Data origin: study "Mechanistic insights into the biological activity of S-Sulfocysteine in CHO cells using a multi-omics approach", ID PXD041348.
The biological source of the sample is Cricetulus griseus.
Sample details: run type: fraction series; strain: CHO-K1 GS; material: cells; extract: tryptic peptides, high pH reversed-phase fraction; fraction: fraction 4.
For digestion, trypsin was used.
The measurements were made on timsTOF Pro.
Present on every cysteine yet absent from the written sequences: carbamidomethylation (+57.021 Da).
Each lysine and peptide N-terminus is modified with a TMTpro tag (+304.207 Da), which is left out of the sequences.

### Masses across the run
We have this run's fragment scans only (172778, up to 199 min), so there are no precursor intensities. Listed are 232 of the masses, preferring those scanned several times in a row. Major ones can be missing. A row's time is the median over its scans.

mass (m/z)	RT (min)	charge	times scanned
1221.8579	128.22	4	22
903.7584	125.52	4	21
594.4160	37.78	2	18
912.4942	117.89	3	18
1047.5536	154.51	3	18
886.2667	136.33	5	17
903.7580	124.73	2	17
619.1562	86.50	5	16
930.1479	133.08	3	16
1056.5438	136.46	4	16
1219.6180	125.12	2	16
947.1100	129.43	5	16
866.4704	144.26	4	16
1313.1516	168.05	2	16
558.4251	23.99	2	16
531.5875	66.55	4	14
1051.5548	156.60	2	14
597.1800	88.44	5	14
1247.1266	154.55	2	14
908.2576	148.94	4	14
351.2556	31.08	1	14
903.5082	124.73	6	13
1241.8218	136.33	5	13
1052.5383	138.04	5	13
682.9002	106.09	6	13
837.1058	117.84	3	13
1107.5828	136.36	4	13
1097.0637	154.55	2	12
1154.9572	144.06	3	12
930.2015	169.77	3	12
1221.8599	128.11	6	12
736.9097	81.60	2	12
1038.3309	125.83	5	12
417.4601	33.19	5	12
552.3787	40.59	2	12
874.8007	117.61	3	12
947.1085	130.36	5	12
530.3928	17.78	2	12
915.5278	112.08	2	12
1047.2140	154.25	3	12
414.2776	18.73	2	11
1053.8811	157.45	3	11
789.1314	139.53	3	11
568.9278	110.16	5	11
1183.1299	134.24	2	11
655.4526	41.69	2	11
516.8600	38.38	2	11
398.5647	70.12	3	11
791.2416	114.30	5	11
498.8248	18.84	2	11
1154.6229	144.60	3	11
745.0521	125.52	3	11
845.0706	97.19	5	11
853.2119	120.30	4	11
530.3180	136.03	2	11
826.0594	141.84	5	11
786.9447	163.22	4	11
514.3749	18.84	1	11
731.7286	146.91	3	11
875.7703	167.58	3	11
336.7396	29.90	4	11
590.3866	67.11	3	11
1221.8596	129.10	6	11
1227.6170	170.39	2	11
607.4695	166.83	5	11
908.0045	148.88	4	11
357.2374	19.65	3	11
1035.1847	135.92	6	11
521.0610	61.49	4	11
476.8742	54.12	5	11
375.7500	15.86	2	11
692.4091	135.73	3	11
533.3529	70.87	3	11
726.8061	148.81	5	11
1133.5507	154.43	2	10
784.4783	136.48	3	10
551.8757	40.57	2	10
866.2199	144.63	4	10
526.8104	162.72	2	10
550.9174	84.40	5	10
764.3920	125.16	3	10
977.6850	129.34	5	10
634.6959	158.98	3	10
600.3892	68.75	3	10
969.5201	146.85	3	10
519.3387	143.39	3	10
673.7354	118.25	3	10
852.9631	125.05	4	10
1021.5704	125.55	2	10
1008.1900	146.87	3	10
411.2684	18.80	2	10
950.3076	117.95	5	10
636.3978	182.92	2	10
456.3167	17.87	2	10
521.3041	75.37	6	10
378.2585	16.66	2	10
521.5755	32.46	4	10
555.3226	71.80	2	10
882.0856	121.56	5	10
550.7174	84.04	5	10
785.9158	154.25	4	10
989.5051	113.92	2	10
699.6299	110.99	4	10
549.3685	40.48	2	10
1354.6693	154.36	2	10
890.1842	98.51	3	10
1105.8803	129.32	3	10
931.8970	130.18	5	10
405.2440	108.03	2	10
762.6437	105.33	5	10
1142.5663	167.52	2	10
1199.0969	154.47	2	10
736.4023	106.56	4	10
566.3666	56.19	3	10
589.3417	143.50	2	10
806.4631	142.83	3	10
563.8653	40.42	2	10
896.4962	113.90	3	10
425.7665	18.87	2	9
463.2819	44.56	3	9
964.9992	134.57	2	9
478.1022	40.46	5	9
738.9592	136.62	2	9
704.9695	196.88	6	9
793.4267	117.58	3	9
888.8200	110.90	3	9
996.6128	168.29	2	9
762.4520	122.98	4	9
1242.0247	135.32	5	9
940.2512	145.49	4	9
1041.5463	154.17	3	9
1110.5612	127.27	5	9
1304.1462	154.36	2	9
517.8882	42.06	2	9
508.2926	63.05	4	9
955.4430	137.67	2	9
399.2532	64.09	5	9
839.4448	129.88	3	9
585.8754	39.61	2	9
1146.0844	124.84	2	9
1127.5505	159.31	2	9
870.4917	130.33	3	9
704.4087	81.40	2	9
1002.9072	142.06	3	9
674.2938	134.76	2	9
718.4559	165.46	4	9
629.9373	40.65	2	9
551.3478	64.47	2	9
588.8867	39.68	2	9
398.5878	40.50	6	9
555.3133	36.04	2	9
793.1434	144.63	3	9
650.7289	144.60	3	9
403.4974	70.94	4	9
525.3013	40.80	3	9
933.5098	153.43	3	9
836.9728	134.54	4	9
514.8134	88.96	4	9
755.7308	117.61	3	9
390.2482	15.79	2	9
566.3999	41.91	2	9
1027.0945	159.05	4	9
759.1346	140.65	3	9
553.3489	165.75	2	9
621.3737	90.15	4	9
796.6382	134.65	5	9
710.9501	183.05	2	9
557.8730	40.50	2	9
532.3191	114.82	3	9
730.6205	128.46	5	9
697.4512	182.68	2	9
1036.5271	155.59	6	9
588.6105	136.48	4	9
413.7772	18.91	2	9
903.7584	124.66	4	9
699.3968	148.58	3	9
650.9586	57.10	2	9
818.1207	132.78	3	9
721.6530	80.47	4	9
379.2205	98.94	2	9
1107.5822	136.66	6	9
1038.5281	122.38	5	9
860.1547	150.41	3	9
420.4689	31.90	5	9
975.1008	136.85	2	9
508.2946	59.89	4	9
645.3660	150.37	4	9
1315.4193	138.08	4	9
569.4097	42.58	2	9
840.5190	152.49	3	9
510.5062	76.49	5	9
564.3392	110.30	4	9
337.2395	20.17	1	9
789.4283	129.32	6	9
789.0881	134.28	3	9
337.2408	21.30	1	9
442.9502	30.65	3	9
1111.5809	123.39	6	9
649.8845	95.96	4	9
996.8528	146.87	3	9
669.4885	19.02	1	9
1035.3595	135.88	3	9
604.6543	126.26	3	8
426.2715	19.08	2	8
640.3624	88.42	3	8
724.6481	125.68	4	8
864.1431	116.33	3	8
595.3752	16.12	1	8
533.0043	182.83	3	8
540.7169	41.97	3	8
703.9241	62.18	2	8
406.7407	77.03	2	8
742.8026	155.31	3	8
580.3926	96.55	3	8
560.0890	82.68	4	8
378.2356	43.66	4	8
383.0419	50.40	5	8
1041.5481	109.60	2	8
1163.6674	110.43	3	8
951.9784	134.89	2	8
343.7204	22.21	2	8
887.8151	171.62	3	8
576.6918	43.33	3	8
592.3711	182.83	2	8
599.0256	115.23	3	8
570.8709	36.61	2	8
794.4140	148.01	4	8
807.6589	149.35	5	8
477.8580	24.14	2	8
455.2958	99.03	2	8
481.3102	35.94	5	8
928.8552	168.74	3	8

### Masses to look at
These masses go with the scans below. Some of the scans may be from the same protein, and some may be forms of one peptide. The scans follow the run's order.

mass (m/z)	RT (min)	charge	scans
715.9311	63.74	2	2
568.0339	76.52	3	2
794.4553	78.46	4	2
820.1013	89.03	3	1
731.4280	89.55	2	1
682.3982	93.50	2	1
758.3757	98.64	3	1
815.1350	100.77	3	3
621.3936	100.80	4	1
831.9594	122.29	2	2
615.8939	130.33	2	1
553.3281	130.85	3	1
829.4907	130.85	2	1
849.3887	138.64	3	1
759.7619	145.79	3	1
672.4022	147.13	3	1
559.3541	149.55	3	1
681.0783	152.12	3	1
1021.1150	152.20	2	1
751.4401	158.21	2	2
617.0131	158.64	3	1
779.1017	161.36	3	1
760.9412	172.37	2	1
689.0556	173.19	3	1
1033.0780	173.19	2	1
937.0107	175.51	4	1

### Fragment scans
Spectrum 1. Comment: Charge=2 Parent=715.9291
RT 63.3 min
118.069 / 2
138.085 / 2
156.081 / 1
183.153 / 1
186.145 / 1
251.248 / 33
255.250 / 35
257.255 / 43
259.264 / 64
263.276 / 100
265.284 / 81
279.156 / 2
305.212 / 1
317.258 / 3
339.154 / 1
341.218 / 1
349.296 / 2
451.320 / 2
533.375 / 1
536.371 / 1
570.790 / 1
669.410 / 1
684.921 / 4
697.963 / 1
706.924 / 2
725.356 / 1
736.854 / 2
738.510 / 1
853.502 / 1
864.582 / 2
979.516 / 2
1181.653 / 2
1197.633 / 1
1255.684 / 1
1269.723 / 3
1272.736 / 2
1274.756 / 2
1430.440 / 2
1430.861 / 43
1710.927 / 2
Peptide: none found

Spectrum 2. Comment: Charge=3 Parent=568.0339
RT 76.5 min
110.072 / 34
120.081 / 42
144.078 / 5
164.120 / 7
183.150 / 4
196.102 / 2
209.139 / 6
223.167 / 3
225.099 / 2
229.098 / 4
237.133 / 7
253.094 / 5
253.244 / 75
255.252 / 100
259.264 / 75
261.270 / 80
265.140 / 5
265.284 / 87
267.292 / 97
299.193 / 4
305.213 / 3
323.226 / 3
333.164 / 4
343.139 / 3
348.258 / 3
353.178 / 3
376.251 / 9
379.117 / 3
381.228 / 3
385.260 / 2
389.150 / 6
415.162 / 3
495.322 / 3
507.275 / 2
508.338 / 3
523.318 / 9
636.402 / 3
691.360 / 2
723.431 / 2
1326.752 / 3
Peptide: not identified

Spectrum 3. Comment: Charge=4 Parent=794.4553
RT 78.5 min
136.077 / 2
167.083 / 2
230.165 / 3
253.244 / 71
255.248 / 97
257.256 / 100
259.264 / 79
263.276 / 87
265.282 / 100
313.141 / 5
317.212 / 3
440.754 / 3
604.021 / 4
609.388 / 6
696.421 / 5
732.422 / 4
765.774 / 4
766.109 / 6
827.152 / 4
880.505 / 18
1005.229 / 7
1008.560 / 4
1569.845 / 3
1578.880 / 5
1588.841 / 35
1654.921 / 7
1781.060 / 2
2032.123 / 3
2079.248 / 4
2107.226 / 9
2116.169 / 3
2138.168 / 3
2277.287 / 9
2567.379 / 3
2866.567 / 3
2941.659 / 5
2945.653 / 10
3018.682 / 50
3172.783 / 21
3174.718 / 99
Peptide: KDTSYSSKPSLSTPSSASK (prob. 0.90)
Protein: SH3 domain-containing kinase-binding protein 1 (Cd2ap, A0A8C2QK57)
Fragment ions: Imm-Y (136.077); y6++ (440.754); b8+++ (604.021); y3 (609.388); y4 (696.421); b13+++ (765.774); b13+++ isotope (766.109); y6 (880.505); b11 (2107.226); b13-H2O (2277.287)

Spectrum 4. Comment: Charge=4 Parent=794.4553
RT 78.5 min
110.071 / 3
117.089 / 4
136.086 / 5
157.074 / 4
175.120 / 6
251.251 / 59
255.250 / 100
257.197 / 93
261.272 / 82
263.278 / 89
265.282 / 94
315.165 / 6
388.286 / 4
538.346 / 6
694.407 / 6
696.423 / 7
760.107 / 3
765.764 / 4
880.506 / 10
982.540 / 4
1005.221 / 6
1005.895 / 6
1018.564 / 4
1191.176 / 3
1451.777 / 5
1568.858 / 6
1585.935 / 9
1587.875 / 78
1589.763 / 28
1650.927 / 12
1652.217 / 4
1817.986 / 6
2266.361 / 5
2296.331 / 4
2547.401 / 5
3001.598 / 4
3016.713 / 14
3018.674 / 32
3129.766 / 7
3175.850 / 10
The same precursor as scan 3 and at about the same time. Recurring here: that scan's b13+++, y4 and y6.
Peptide: KDTSYSSKPSLSTPSSASK (prob. 0.60)
Protein: SH3 domain-containing kinase-binding protein 1 (Cd2ap, A0A8C2QK57), if the peptide is right
Fragment ions: y2 (538.346); y4 (696.423); b13+++ (765.764); y6 (880.506)

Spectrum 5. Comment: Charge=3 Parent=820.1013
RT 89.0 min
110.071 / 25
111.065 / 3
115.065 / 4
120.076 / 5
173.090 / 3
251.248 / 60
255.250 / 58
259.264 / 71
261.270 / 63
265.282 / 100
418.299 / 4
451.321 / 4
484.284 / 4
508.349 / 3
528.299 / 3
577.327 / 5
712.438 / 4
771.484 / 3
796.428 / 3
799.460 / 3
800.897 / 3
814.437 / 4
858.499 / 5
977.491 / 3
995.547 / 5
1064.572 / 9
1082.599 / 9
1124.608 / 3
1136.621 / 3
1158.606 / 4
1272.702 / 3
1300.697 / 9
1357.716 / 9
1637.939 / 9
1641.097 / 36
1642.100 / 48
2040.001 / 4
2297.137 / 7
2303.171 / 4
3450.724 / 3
Peptide: LPQQSHSAFGAGSSSGFGK (prob. 0.99)
Protein: ATP-dependent RNA helicase DDX42 (Ddx42, G3HCV0)
Fragment ions: Imm-H (110.071); b1 (418.299); y1 (451.321); y2 (508.349); b8++ (577.327); y4 (712.438); y5 (799.460); y14++ (800.897); prec-NH3+++ (814.437); b5 (858.499); b6 (995.547); b7-H2O (1064.572); b7 (1082.599); b8-NH3 (1136.621); y10 (1158.606); a9 (1272.702); b9 (1300.697); b10 (1357.716)

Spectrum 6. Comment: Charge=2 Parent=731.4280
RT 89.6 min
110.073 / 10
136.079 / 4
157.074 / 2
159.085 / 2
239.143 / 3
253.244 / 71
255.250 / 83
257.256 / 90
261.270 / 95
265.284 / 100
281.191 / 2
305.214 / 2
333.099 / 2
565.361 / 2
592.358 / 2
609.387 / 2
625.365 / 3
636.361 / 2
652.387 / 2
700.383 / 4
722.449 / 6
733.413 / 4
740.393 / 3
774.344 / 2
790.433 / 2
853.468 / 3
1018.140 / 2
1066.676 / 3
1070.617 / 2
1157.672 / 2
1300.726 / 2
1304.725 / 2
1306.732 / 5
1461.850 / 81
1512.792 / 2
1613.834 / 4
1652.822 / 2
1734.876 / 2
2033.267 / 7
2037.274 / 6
Peptide: SGGFSITGK (prob. 0.90)
Protein: G-protein coupled receptor-associated protein LMBRD2 isoform X1 (Lmbrd2, A0A8C2QP90)
Fragment ions: intact tag (305.214); y3-NH3 (592.358); y3 (609.387); b5 (740.393); b6 (853.468); y8 (1070.617); prec (1461.850)

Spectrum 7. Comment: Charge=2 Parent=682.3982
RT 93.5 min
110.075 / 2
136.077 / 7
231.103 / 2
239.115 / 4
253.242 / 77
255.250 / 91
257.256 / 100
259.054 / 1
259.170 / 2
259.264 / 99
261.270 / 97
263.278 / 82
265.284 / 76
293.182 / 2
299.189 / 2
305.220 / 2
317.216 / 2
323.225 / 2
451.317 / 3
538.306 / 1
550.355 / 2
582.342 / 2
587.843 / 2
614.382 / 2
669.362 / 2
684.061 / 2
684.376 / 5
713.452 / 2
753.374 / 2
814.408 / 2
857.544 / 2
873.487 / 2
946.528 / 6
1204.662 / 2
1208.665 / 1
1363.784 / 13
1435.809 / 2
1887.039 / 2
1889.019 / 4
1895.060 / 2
Peptide: SMGFSVK (prob. 0.25)
Protein: Renin receptor (Atp6ap2, A0A9J7JZI9), if the peptide is right
Fragment ions: y1 (451.317); b5 (814.408); prec (1363.784)

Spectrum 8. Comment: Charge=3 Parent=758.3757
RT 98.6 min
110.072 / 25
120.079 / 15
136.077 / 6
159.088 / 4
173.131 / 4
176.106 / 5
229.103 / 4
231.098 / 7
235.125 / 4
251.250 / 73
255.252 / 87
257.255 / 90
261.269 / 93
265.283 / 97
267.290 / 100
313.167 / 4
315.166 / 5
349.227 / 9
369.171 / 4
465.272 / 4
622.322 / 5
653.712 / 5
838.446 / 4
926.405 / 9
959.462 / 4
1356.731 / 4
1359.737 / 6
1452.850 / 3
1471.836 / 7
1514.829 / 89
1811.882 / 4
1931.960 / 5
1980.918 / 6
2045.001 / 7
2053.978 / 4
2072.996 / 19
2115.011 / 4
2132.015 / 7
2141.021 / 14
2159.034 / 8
Peptide: not identified

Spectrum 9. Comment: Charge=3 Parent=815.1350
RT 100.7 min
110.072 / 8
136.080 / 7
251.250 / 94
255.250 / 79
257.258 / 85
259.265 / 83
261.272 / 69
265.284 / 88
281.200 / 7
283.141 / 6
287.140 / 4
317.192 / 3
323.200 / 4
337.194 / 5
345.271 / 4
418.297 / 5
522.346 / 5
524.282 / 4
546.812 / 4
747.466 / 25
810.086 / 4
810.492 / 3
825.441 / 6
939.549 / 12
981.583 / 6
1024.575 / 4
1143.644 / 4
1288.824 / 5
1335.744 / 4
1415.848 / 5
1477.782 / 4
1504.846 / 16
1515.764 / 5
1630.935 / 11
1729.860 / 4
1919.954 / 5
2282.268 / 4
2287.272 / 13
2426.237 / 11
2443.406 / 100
Peptide: ISTYGLPAGGIQPHPQAK (prob. 0.60)
Protein: SH3 domain-containing kinase-binding protein 1 (Cd2ap, A0A8C2QK57), if the peptide is right
Fragment ions: Imm-H (110.072); y3-NH3++ (317.192); b1 (418.297); y7-NH3++ (546.812); y4 (747.466); b6 (939.549); y6 (981.583); y12 (1504.846)

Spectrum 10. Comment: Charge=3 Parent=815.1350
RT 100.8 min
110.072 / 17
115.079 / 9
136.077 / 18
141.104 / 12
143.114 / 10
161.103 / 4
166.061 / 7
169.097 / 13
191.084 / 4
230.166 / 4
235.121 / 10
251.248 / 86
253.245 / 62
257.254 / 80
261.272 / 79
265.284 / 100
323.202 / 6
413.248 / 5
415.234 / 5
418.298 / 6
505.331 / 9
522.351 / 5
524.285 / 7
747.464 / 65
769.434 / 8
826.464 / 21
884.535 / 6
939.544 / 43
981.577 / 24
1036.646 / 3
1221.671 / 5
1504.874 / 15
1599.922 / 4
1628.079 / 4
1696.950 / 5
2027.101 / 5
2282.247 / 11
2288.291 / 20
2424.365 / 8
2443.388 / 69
Peptide: ISTYGLPAGGIQPHPQAK (prob. 0.99)
Protein: SH3 domain-containing kinase-binding protein 1 (Cd2ap, A0A8C2QK57)
Fragment ions: Imm-H (110.072); Imm-Y (136.077); b1 (418.298); b2 (505.331); y2 (522.351); int(PAGGIQ) (524.285); y4 (747.464); b4 (769.434); b5 (826.464); y5 (884.535); b6 (939.544); y6 (981.577); b10 (1221.671); y12 (1504.874); b14 (1696.950); prec (2443.388)

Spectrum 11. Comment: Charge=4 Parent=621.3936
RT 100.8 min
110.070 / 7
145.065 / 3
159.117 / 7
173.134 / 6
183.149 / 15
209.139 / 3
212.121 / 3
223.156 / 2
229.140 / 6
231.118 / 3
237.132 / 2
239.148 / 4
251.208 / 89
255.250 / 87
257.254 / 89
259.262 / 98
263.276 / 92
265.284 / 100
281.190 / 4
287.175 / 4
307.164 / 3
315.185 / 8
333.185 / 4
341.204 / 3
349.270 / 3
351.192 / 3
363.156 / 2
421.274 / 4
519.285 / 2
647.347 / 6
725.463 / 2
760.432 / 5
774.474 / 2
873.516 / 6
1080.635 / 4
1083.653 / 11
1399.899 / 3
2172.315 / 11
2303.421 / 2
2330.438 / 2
Peptide: KTEKPLILQSLGSR (prob. 0.90)
Protein: SH3 domain-containing kinase-binding protein 1 (Cd2ap, A0A8C2QK57)
Fragment ions: y5 (519.285); y6 (647.347); y7 (760.432); y8 (873.516); y10 (1083.653); b4 (1399.899)

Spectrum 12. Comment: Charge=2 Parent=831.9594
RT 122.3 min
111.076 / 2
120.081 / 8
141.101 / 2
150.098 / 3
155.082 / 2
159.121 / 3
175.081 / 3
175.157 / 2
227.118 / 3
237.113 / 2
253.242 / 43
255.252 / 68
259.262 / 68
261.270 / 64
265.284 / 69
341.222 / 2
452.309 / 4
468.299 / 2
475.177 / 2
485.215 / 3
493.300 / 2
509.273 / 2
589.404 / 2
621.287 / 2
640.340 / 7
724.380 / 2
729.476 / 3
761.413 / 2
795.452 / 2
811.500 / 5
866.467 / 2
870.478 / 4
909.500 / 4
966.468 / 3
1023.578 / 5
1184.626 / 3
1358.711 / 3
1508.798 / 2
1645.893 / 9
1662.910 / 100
Peptide: GMFPDNFVK (prob. 0.90)
Protein: SH3 domain-containing kinase-binding protein 1 (Cd2ap, A0A8C2QK57)
Fragment ions: Imm-F (120.081); b3 (640.340); y4 (811.500); y5-NH3 (909.500); b6 (966.468); y6 (1023.578); prec (1662.910)

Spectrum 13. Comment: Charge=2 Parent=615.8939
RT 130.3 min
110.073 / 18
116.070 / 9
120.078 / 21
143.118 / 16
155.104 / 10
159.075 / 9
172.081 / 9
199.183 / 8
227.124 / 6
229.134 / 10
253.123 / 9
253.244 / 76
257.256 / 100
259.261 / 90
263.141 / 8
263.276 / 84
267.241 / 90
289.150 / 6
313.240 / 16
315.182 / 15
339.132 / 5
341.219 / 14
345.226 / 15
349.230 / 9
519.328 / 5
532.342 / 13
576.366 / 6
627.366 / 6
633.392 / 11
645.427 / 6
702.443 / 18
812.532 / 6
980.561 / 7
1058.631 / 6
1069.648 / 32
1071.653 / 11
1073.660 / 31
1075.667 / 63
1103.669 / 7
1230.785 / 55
Peptide: NLLGLALGR (prob. 0.90)
Protein: Ribonuclease P protein subunit p25-like protein (Rpp25l, A0A9J7GPW1)
Fragment ions: y3 (345.226); b2 (532.342); b3 (645.427); b4 (702.443); y8 (812.532); prec (1230.785)

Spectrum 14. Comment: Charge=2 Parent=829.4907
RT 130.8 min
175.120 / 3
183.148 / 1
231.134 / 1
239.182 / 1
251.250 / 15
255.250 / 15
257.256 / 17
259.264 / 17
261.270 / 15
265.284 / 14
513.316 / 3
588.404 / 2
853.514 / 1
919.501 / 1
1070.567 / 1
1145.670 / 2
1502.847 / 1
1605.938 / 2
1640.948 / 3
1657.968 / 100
Peptide: GLLGCNIIPLQR (prob. 0.90)
Protein: 26S proteasome non-ATPase regulatory subunit 9 (Psmd9, G3H256)
Fragment ions: y1 (175.120); y4 (513.316); b3 (588.404); b6 (919.501); y9 (1070.567); b8 (1145.670); prec (1657.968)

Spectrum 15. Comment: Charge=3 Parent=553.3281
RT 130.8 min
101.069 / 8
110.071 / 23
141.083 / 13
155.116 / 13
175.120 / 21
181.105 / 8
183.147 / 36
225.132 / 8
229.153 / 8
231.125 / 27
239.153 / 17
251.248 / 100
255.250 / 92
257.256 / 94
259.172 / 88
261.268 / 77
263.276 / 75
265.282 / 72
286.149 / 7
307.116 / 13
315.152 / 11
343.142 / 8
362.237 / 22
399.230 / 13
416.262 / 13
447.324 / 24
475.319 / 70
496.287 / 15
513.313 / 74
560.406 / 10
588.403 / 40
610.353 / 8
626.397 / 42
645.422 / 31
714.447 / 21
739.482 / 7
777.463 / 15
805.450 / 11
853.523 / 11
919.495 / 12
Same neutral mass as scan 14, in a different charge state and at about the same time. The peaks in common include that scan's b3, b6, y1 and y4.
Peptide: GLLGCNIIPLQR (prob. 0.99)
Protein: 26S proteasome non-ATPase regulatory subunit 9 (Psmd9, G3H256)
Fragment ions: y1 (175.120); y2-NH3 (286.149); b1 (362.237); y3-NH3 (399.230); y3 (416.262); a2 (447.324); b2 (475.319); y4-NH3 (496.287); y4 (513.313); a3 (560.406); b3 (588.403); y5 (626.397); b4 (645.422); y6 (739.482); a5 (777.463); b5 (805.450); y7 (853.523); b6 (919.495)

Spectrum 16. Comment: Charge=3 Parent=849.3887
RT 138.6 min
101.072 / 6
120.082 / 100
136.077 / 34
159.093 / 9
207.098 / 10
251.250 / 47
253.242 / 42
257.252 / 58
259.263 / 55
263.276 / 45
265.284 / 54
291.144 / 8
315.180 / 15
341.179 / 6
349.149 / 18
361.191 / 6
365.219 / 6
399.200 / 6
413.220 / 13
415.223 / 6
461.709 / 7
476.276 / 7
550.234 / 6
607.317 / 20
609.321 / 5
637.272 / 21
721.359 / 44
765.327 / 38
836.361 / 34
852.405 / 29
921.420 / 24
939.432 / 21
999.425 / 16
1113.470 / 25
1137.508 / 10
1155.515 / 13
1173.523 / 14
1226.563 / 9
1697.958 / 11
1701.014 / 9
Peptide: NGMNMSFSFLNYAQSSQCR (prob. 0.99)
Protein: Protein MEMO1 (Memo1, A0A9J7K0Y6)
Fragment ions: Imm-Q (101.072); Imm-F (120.082); Imm-Y (136.077); int(NYA) (349.149); b2 (476.276); y4 (550.234); b3 (607.317); y5 (637.272); b4 (721.359); y6 (765.327); y7 (836.361); b5 (852.405); b6-H2O (921.420); b6 (939.432); y8 (999.425); y9 (1113.470); b8-H2O (1155.515); b8 (1173.523); y10 (1226.563)

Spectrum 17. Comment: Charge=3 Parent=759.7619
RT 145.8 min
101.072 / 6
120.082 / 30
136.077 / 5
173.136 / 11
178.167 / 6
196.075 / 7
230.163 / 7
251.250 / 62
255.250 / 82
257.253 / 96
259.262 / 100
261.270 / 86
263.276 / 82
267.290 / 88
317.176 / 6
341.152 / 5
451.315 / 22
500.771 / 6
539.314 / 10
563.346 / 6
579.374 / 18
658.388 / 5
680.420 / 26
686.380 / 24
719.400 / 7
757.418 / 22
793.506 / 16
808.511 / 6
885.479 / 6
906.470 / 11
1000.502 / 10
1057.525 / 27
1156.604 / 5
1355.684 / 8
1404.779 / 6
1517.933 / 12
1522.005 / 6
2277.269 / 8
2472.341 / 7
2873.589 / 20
Peptide: SFFAQDGVQSLLTQK (prob. 0.99)
Protein: Transient receptor potential cation channel, subfamily M, member 4 (A0A8C2MY08)
Fragment ions: Imm-Q (101.072); Imm-F (120.082); y1 (451.315); b2 (539.314); y2 (579.374); a3 (658.388); y3 (680.420); b3 (686.380); b4 (757.418); y4 (793.506); b5 (885.479); b6 (1000.502); b7 (1057.525); b8 (1156.604); prec (2277.269)

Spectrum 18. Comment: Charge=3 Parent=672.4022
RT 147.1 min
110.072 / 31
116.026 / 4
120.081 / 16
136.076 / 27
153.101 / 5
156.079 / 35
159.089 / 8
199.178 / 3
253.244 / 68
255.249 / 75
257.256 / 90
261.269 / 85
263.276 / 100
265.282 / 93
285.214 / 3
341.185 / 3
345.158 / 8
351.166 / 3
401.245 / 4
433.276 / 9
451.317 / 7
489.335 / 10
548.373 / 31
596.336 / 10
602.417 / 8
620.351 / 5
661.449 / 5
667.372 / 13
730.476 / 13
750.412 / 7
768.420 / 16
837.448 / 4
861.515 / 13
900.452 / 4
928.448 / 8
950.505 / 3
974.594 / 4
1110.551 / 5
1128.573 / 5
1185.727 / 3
Peptide: QYATCLSLLLPK (prob. 0.99)
Protein: Vitamin K-dependent gamma-carboxylase (Ggcx, G3HPZ1)
Fragment ions: Imm-Y (136.076); b1 (433.276); y1 (451.317); y2 (548.373); b2 (596.336); y3 (661.449); b3 (667.372); b4-H2O (750.412); b4 (768.420); a5 (900.452); b5 (928.448); b7-H2O (1110.551); b7 (1128.573)

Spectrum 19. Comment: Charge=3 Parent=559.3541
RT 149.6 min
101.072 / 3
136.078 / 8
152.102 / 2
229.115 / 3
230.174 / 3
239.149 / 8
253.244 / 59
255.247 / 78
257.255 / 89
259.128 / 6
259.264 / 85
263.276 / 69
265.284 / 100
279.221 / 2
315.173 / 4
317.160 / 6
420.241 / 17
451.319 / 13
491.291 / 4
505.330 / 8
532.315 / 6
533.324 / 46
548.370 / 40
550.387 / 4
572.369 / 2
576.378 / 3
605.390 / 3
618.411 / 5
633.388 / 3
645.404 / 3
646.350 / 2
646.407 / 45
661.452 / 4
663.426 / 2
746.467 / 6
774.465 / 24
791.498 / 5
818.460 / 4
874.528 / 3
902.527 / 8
Peptide: DLLQQLLPK (prob. 0.99)
Protein: General transcription factor IIH subunit 1 (H671_3g10391, A0A061IDM7)
Fragment ions: Imm-Q (101.072); b1 (420.241); y1 (451.319); a2 (505.330); b2 (533.324); y2 (548.370); y7++ (572.369); a3 (618.411); b3 (646.407); y3 (661.452); a4 (746.467); b4 (774.465); a5 (874.528); b5 (902.527)

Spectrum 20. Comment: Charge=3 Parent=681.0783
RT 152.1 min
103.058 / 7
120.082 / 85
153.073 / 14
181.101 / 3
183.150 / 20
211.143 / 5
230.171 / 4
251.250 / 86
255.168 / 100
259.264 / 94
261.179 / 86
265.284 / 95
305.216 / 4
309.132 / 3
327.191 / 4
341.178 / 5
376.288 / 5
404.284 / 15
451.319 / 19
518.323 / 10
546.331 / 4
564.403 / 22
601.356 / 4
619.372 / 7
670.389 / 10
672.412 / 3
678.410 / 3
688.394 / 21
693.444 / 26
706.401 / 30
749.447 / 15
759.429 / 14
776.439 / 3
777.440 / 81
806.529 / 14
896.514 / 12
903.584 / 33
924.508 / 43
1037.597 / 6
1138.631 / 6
Peptide: VNTSAFLTPLELK (prob. 0.99)
Protein: SH3 domain-containing kinase-binding protein 1 (Cd2ap, A0A8C2QK57)
Fragment ions: Imm-F (120.082); int(PL-CO) (183.150); int(PL) (211.143); intact tag (305.216); a1 (376.288); b1 (404.284); y1 (451.319); b2 (518.323); y2 (564.403); b3-H2O (601.356); b3 (619.372); a4 (678.410); b4-H2O (688.394); y3 (693.444); b4 (706.401); a5 (749.447); b5-H2O (759.429); b5 (777.440); y4 (806.529); a6 (896.514); y5 (903.584); b6 (924.508); b7 (1037.597); b8 (1138.631)

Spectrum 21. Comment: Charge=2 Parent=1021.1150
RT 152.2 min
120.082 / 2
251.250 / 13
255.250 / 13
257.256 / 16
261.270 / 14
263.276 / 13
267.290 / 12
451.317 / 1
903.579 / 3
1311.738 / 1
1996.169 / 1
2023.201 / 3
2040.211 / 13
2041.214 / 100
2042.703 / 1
Peptide: VNTSAFLTPLELK (prob. 0.60)
Protein: SH3 domain-containing kinase-binding protein 1 (Cd2ap, A0A8C2QK57), if the peptide is right
Fragment ions: Imm-F (120.082); y1 (451.317); y5 (903.579); prec (2041.214)

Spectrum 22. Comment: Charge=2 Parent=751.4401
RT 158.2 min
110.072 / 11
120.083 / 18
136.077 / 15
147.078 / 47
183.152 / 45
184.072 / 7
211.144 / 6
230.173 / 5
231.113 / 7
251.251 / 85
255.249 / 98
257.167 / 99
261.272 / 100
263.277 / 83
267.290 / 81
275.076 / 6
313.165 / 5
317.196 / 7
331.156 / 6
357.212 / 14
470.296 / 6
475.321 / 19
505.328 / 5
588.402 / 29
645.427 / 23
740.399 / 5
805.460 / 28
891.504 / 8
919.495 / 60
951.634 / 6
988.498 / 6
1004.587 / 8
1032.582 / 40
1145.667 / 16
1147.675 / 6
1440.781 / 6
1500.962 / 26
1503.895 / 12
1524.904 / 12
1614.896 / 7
Relative to scan 15, the neutral mass is about 156.10 Da lighter. Shared peaks include that scan's b2, b3, b4, b5 and b6. Shifted by that mass: that scan's y4 to 357.212 (y3 here), y5 to 470.296 (y4 here).
Peptide: GLLGCNIIPLQ (prob. 0.99)
Protein: 26S proteasome non-ATPase regulatory subunit 9 (Psmd9, G3H256)
Fragment ions: y1 (147.078); y3 (357.212); y4 (470.296); b2 (475.321); b3 (588.402); b4 (645.427); b5 (805.460); a6 (891.504); b6 (919.495); a7 (1004.587); b7 (1032.582); b8 (1145.667)

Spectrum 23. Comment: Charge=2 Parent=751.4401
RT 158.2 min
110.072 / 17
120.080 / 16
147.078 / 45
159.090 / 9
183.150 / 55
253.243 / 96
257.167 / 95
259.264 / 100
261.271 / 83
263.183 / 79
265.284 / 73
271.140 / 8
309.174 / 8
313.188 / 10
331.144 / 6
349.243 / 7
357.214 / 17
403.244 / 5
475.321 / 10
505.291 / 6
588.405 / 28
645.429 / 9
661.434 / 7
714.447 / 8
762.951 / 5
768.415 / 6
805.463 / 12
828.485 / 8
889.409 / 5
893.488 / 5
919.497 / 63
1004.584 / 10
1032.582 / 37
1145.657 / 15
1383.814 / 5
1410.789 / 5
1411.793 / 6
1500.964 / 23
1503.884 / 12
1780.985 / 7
The same precursor as scan 22 and at about the same time. Shared peaks include that scan's b3, b4, b5, b6, b7, b8, y1 and y3.
Peptide: GLLGCNIIPLQ (prob. 0.99)
Protein: 26S proteasome non-ATPase regulatory subunit 9 (Psmd9, G3H256)
Fragment ions: y1 (147.078); int(LGC) (331.144); y3 (357.214); b2 (475.321); b3 (588.405); b4 (645.429); b5 (805.463); b6 (919.497); a7 (1004.584); b7 (1032.582); b8 (1145.657)

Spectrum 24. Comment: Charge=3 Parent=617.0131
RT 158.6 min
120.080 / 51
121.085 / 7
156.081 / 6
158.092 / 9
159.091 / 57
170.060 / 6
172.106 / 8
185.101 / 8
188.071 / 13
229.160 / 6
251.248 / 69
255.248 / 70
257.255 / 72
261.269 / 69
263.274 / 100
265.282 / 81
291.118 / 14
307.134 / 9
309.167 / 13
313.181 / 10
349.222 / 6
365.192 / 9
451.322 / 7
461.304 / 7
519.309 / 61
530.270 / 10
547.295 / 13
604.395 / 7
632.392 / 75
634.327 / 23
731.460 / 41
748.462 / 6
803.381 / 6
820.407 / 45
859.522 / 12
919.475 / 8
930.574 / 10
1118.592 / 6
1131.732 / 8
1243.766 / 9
Peptide: VDIVQAVWSPFQR (prob. 0.99)
Protein: Vitamin K-dependent gamma-carboxylase (Ggcx, G3HPZ1)
Fragment ions: Imm-F (120.080); Imm-F isotope (121.085); y1-NH3 (158.092); Imm-W (159.091); b2 (519.309); y4-NH3 (530.270); y4 (547.295); a3 (604.395); b3 (632.392); y5 (634.327); b4 (731.460); y6-NH3 (803.381); y6 (820.407); b5 (859.522); y7 (919.475)

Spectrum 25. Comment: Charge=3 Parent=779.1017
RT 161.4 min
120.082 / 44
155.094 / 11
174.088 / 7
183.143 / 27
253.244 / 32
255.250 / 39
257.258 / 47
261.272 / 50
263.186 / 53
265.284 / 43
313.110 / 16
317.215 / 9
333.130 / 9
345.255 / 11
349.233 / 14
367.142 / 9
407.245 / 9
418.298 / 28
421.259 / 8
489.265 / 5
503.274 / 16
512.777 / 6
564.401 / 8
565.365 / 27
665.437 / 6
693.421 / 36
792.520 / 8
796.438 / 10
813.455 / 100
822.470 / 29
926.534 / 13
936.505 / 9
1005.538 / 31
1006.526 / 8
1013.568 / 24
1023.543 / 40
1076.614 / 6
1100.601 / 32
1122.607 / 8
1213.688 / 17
Peptide: LFQENSVLSSLPLNSLNR (prob. 0.99)
Protein: Renin receptor (Atp6ap2, A0A9J7JZI9)
Fragment ions: Imm-F (120.082); b1 (418.298); b2 (565.365); a3 (665.437); b3 (693.421); y7-NH3 (796.438); y7 (813.455); b4 (822.470); y8 (926.534); b5 (936.505); b6-H2O (1005.538); b6-NH3 (1006.526); y9 (1013.568); b6 (1023.543); y10 (1100.601); b7 (1122.607); y11 (1213.688)

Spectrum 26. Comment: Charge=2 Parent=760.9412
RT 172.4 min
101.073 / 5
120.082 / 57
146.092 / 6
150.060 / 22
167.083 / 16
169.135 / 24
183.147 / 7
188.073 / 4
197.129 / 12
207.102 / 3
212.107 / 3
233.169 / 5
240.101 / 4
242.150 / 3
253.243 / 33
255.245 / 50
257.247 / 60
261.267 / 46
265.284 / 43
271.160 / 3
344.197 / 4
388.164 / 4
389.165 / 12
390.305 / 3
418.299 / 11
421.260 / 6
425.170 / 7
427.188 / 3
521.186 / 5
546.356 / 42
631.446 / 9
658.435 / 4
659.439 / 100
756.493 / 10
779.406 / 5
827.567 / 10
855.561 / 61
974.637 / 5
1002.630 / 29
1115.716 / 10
Peptide: LQLPVFLQQM (prob. 0.99)
Protein: Ubiquilin-4 (Ubqln4, A0A8C2ML72)
Fragment ions: Imm-F (120.082); y1 (150.060); int(PV-CO) (169.135); int(PV) (197.129); int(QL) (242.150); int(PVF) (344.197); y3-H2O (388.164); a1 (390.305); b1 (418.299); b2 (546.356); a3 (631.446); b3 (659.439); b4 (756.493); a5 (827.567); b5 (855.561); a6 (974.637); b6 (1002.630); b7 (1115.716)

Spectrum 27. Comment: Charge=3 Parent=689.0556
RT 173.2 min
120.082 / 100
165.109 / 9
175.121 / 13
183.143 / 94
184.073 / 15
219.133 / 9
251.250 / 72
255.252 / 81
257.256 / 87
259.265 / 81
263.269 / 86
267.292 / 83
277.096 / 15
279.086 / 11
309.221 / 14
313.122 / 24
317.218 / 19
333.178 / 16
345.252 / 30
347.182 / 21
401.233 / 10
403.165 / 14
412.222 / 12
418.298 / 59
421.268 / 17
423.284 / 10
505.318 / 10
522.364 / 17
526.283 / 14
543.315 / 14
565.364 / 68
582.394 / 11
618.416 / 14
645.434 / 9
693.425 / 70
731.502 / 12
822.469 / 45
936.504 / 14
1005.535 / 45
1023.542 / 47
Relative to scan 25, the neutral mass is about 270.14 Da lighter. The peaks in common include that scan's b1, b2, b3, b4, b5 and b6. Moved by the same mass: scan 25's y7 to 543.315 (y5 here).
Peptide: LFQENSVLSSLPLNSL (prob. 0.99)
Protein: Renin receptor (Atp6ap2, A0A9J7JZI9)
Fragment ions: Imm-F (120.082); y2 (219.133); y3 (333.178); int(PLNS) (412.222); b1 (418.298); y5-NH3 (526.283); y5 (543.315); b2 (565.364); b3 (693.425); b4 (822.469); b5 (936.504); b6-H2O (1005.535); b6 (1023.542)

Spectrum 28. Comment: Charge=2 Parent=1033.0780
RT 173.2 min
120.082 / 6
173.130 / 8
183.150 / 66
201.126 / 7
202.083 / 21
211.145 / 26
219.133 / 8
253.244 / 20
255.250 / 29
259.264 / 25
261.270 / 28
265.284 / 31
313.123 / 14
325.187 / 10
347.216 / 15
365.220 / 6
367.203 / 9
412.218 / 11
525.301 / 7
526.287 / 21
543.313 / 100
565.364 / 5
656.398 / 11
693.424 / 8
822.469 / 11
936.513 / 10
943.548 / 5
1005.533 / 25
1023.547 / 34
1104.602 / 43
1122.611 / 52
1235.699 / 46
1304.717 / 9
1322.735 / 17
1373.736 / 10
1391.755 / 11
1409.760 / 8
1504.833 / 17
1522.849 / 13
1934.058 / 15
Same neutral mass as scan 27, in a different charge state and at about the same time. The peaks in common include that scan's b2, b3, b4, b5, b6, y2 and y5.
Peptide: LFQENSVLSSLPLNSL (prob. 0.99)
Protein: Renin receptor (Atp6ap2, A0A9J7JZI9)
Fragment ions: Imm-F (120.082); int(LP-CO) (183.150); y2-H2O (201.126); int(NS) (202.083); int(LP) (211.145); y2 (219.133); int(PLN) (325.187); int(PLNS) (412.218); y5-H2O (525.301); y5-NH3 (526.287); y5 (543.313); b2 (565.364); y6 (656.398); b3 (693.424); b4 (822.469); b5 (936.513); y9 (943.548); b6-H2O (1005.533); b6 (1023.547); b7-H2O (1104.602); b7 (1122.611); b8 (1235.699); b9-H2O (1304.717); b9 (1322.735); b10-H2O (1391.755); b10 (1409.760); b11-H2O (1504.833); b11 (1522.849); b15 (1934.058)

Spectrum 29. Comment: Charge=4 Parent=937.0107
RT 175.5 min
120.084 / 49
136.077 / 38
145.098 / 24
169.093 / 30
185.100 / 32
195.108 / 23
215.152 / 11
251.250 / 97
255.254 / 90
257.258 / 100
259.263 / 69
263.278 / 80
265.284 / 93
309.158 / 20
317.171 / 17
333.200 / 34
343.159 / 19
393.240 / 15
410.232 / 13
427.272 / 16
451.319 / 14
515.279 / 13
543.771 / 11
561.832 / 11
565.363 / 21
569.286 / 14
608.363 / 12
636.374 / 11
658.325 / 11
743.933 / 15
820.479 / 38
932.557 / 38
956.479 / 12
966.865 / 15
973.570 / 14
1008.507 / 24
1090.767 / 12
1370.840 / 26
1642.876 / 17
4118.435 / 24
Peptide: AMQALLQIQQGLQTLQTEAPGLVPSLGSFGTSR (prob. 0.60)
Protein: Ubiquilin-4 (Ubqln4, A0A8C2ML72), if the peptide is right
Fragment ions: b6 (932.557); y10 (1008.507)

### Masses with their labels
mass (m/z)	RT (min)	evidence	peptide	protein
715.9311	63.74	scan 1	no label	-
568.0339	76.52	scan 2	no label	-
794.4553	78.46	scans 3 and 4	KDTSYSSKPSLSTPSSASK	Cd2ap
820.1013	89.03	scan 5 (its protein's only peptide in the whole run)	LPQQSHSAFGAGSSSGFGK	Ddx42 (rests on one peptide)
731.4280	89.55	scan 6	SGGFSITGK	Lmbrd2
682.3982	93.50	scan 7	SMGFSVK (only a guess)	Atp6ap2, if the peptide is right
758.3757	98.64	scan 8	no label	-
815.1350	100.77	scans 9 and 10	ISTYGLPAGGIQPHPQAK	Cd2ap
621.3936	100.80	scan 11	KTEKPLILQSLGSR	Cd2ap
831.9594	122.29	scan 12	GMFPDNFVK	Cd2ap
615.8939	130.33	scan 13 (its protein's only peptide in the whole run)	NLLGLALGR	Rpp25l (rests on one peptide)
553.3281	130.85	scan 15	GLLGCNIIPLQR	Psmd9
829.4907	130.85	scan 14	GLLGCNIIPLQR	Psmd9
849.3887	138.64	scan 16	NGMNMSFSFLNYAQSSQCR	Memo1
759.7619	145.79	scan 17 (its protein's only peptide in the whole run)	SFFAQDGVQSLLTQK	Transient receptor potential cation channel, subfamily M, member 4 (A0A8C2MY08) (rests on one peptide)
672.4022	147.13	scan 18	QYATCLSLLLPK	Ggcx
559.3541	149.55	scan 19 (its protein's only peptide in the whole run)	DLLQQLLPK	General transcription factor IIH subunit 1 (A0A061IDM7) (rests on one peptide)
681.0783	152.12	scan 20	VNTSAFLTPLELK	Cd2ap
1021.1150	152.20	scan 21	VNTSAFLTPLELK (uncertain)	Cd2ap, if the peptide is right
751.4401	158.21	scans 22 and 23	GLLGCNIIPLQ	Psmd9
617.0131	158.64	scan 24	VDIVQAVWSPFQR	Ggcx
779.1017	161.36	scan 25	LFQENSVLSSLPLNSLNR	Atp6ap2
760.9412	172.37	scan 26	LQLPVFLQQM	Ubqln4
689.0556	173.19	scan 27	LFQENSVLSSLPLNSL	Atp6ap2
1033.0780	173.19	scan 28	LFQENSVLSSLPLNSL	Atp6ap2
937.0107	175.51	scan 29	AMQALLQIQQGLQTLQTEAPGLVPSLGSFGTSR (uncertain)	Ubqln4, if the peptide is right

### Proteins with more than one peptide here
- Scans 3, 10, 11, 12 and 20: 5 peptides of SH3 domain-containing kinase-binding protein 1 (Cd2ap, A0A8C2QK57). These scans cover residues 47-55, 85-102, 240-253 and 537-568 of its 637 residues. Scans 4, 9 and 21 may belong here too.
- Scans 14, 15, 22 and 23: 2 peptides of 26S proteasome non-ATPase regulatory subunit 9 (Psmd9, G3H256). These scans cover residues 211-222 of its 222 residues.
- Scans 18 and 24: 2 peptides of Vitamin K-dependent gamma-carboxylase (Ggcx, G3HPZ1). These scans cover residues 446-457 and 486-498 of its 758 residues.
- Scans 25, 27 and 28: 2 peptides of Renin receptor (Atp6ap2, A0A9J7JZI9). These scans cover residues 159-176 of its 358 residues. Scan 7 may belong here too.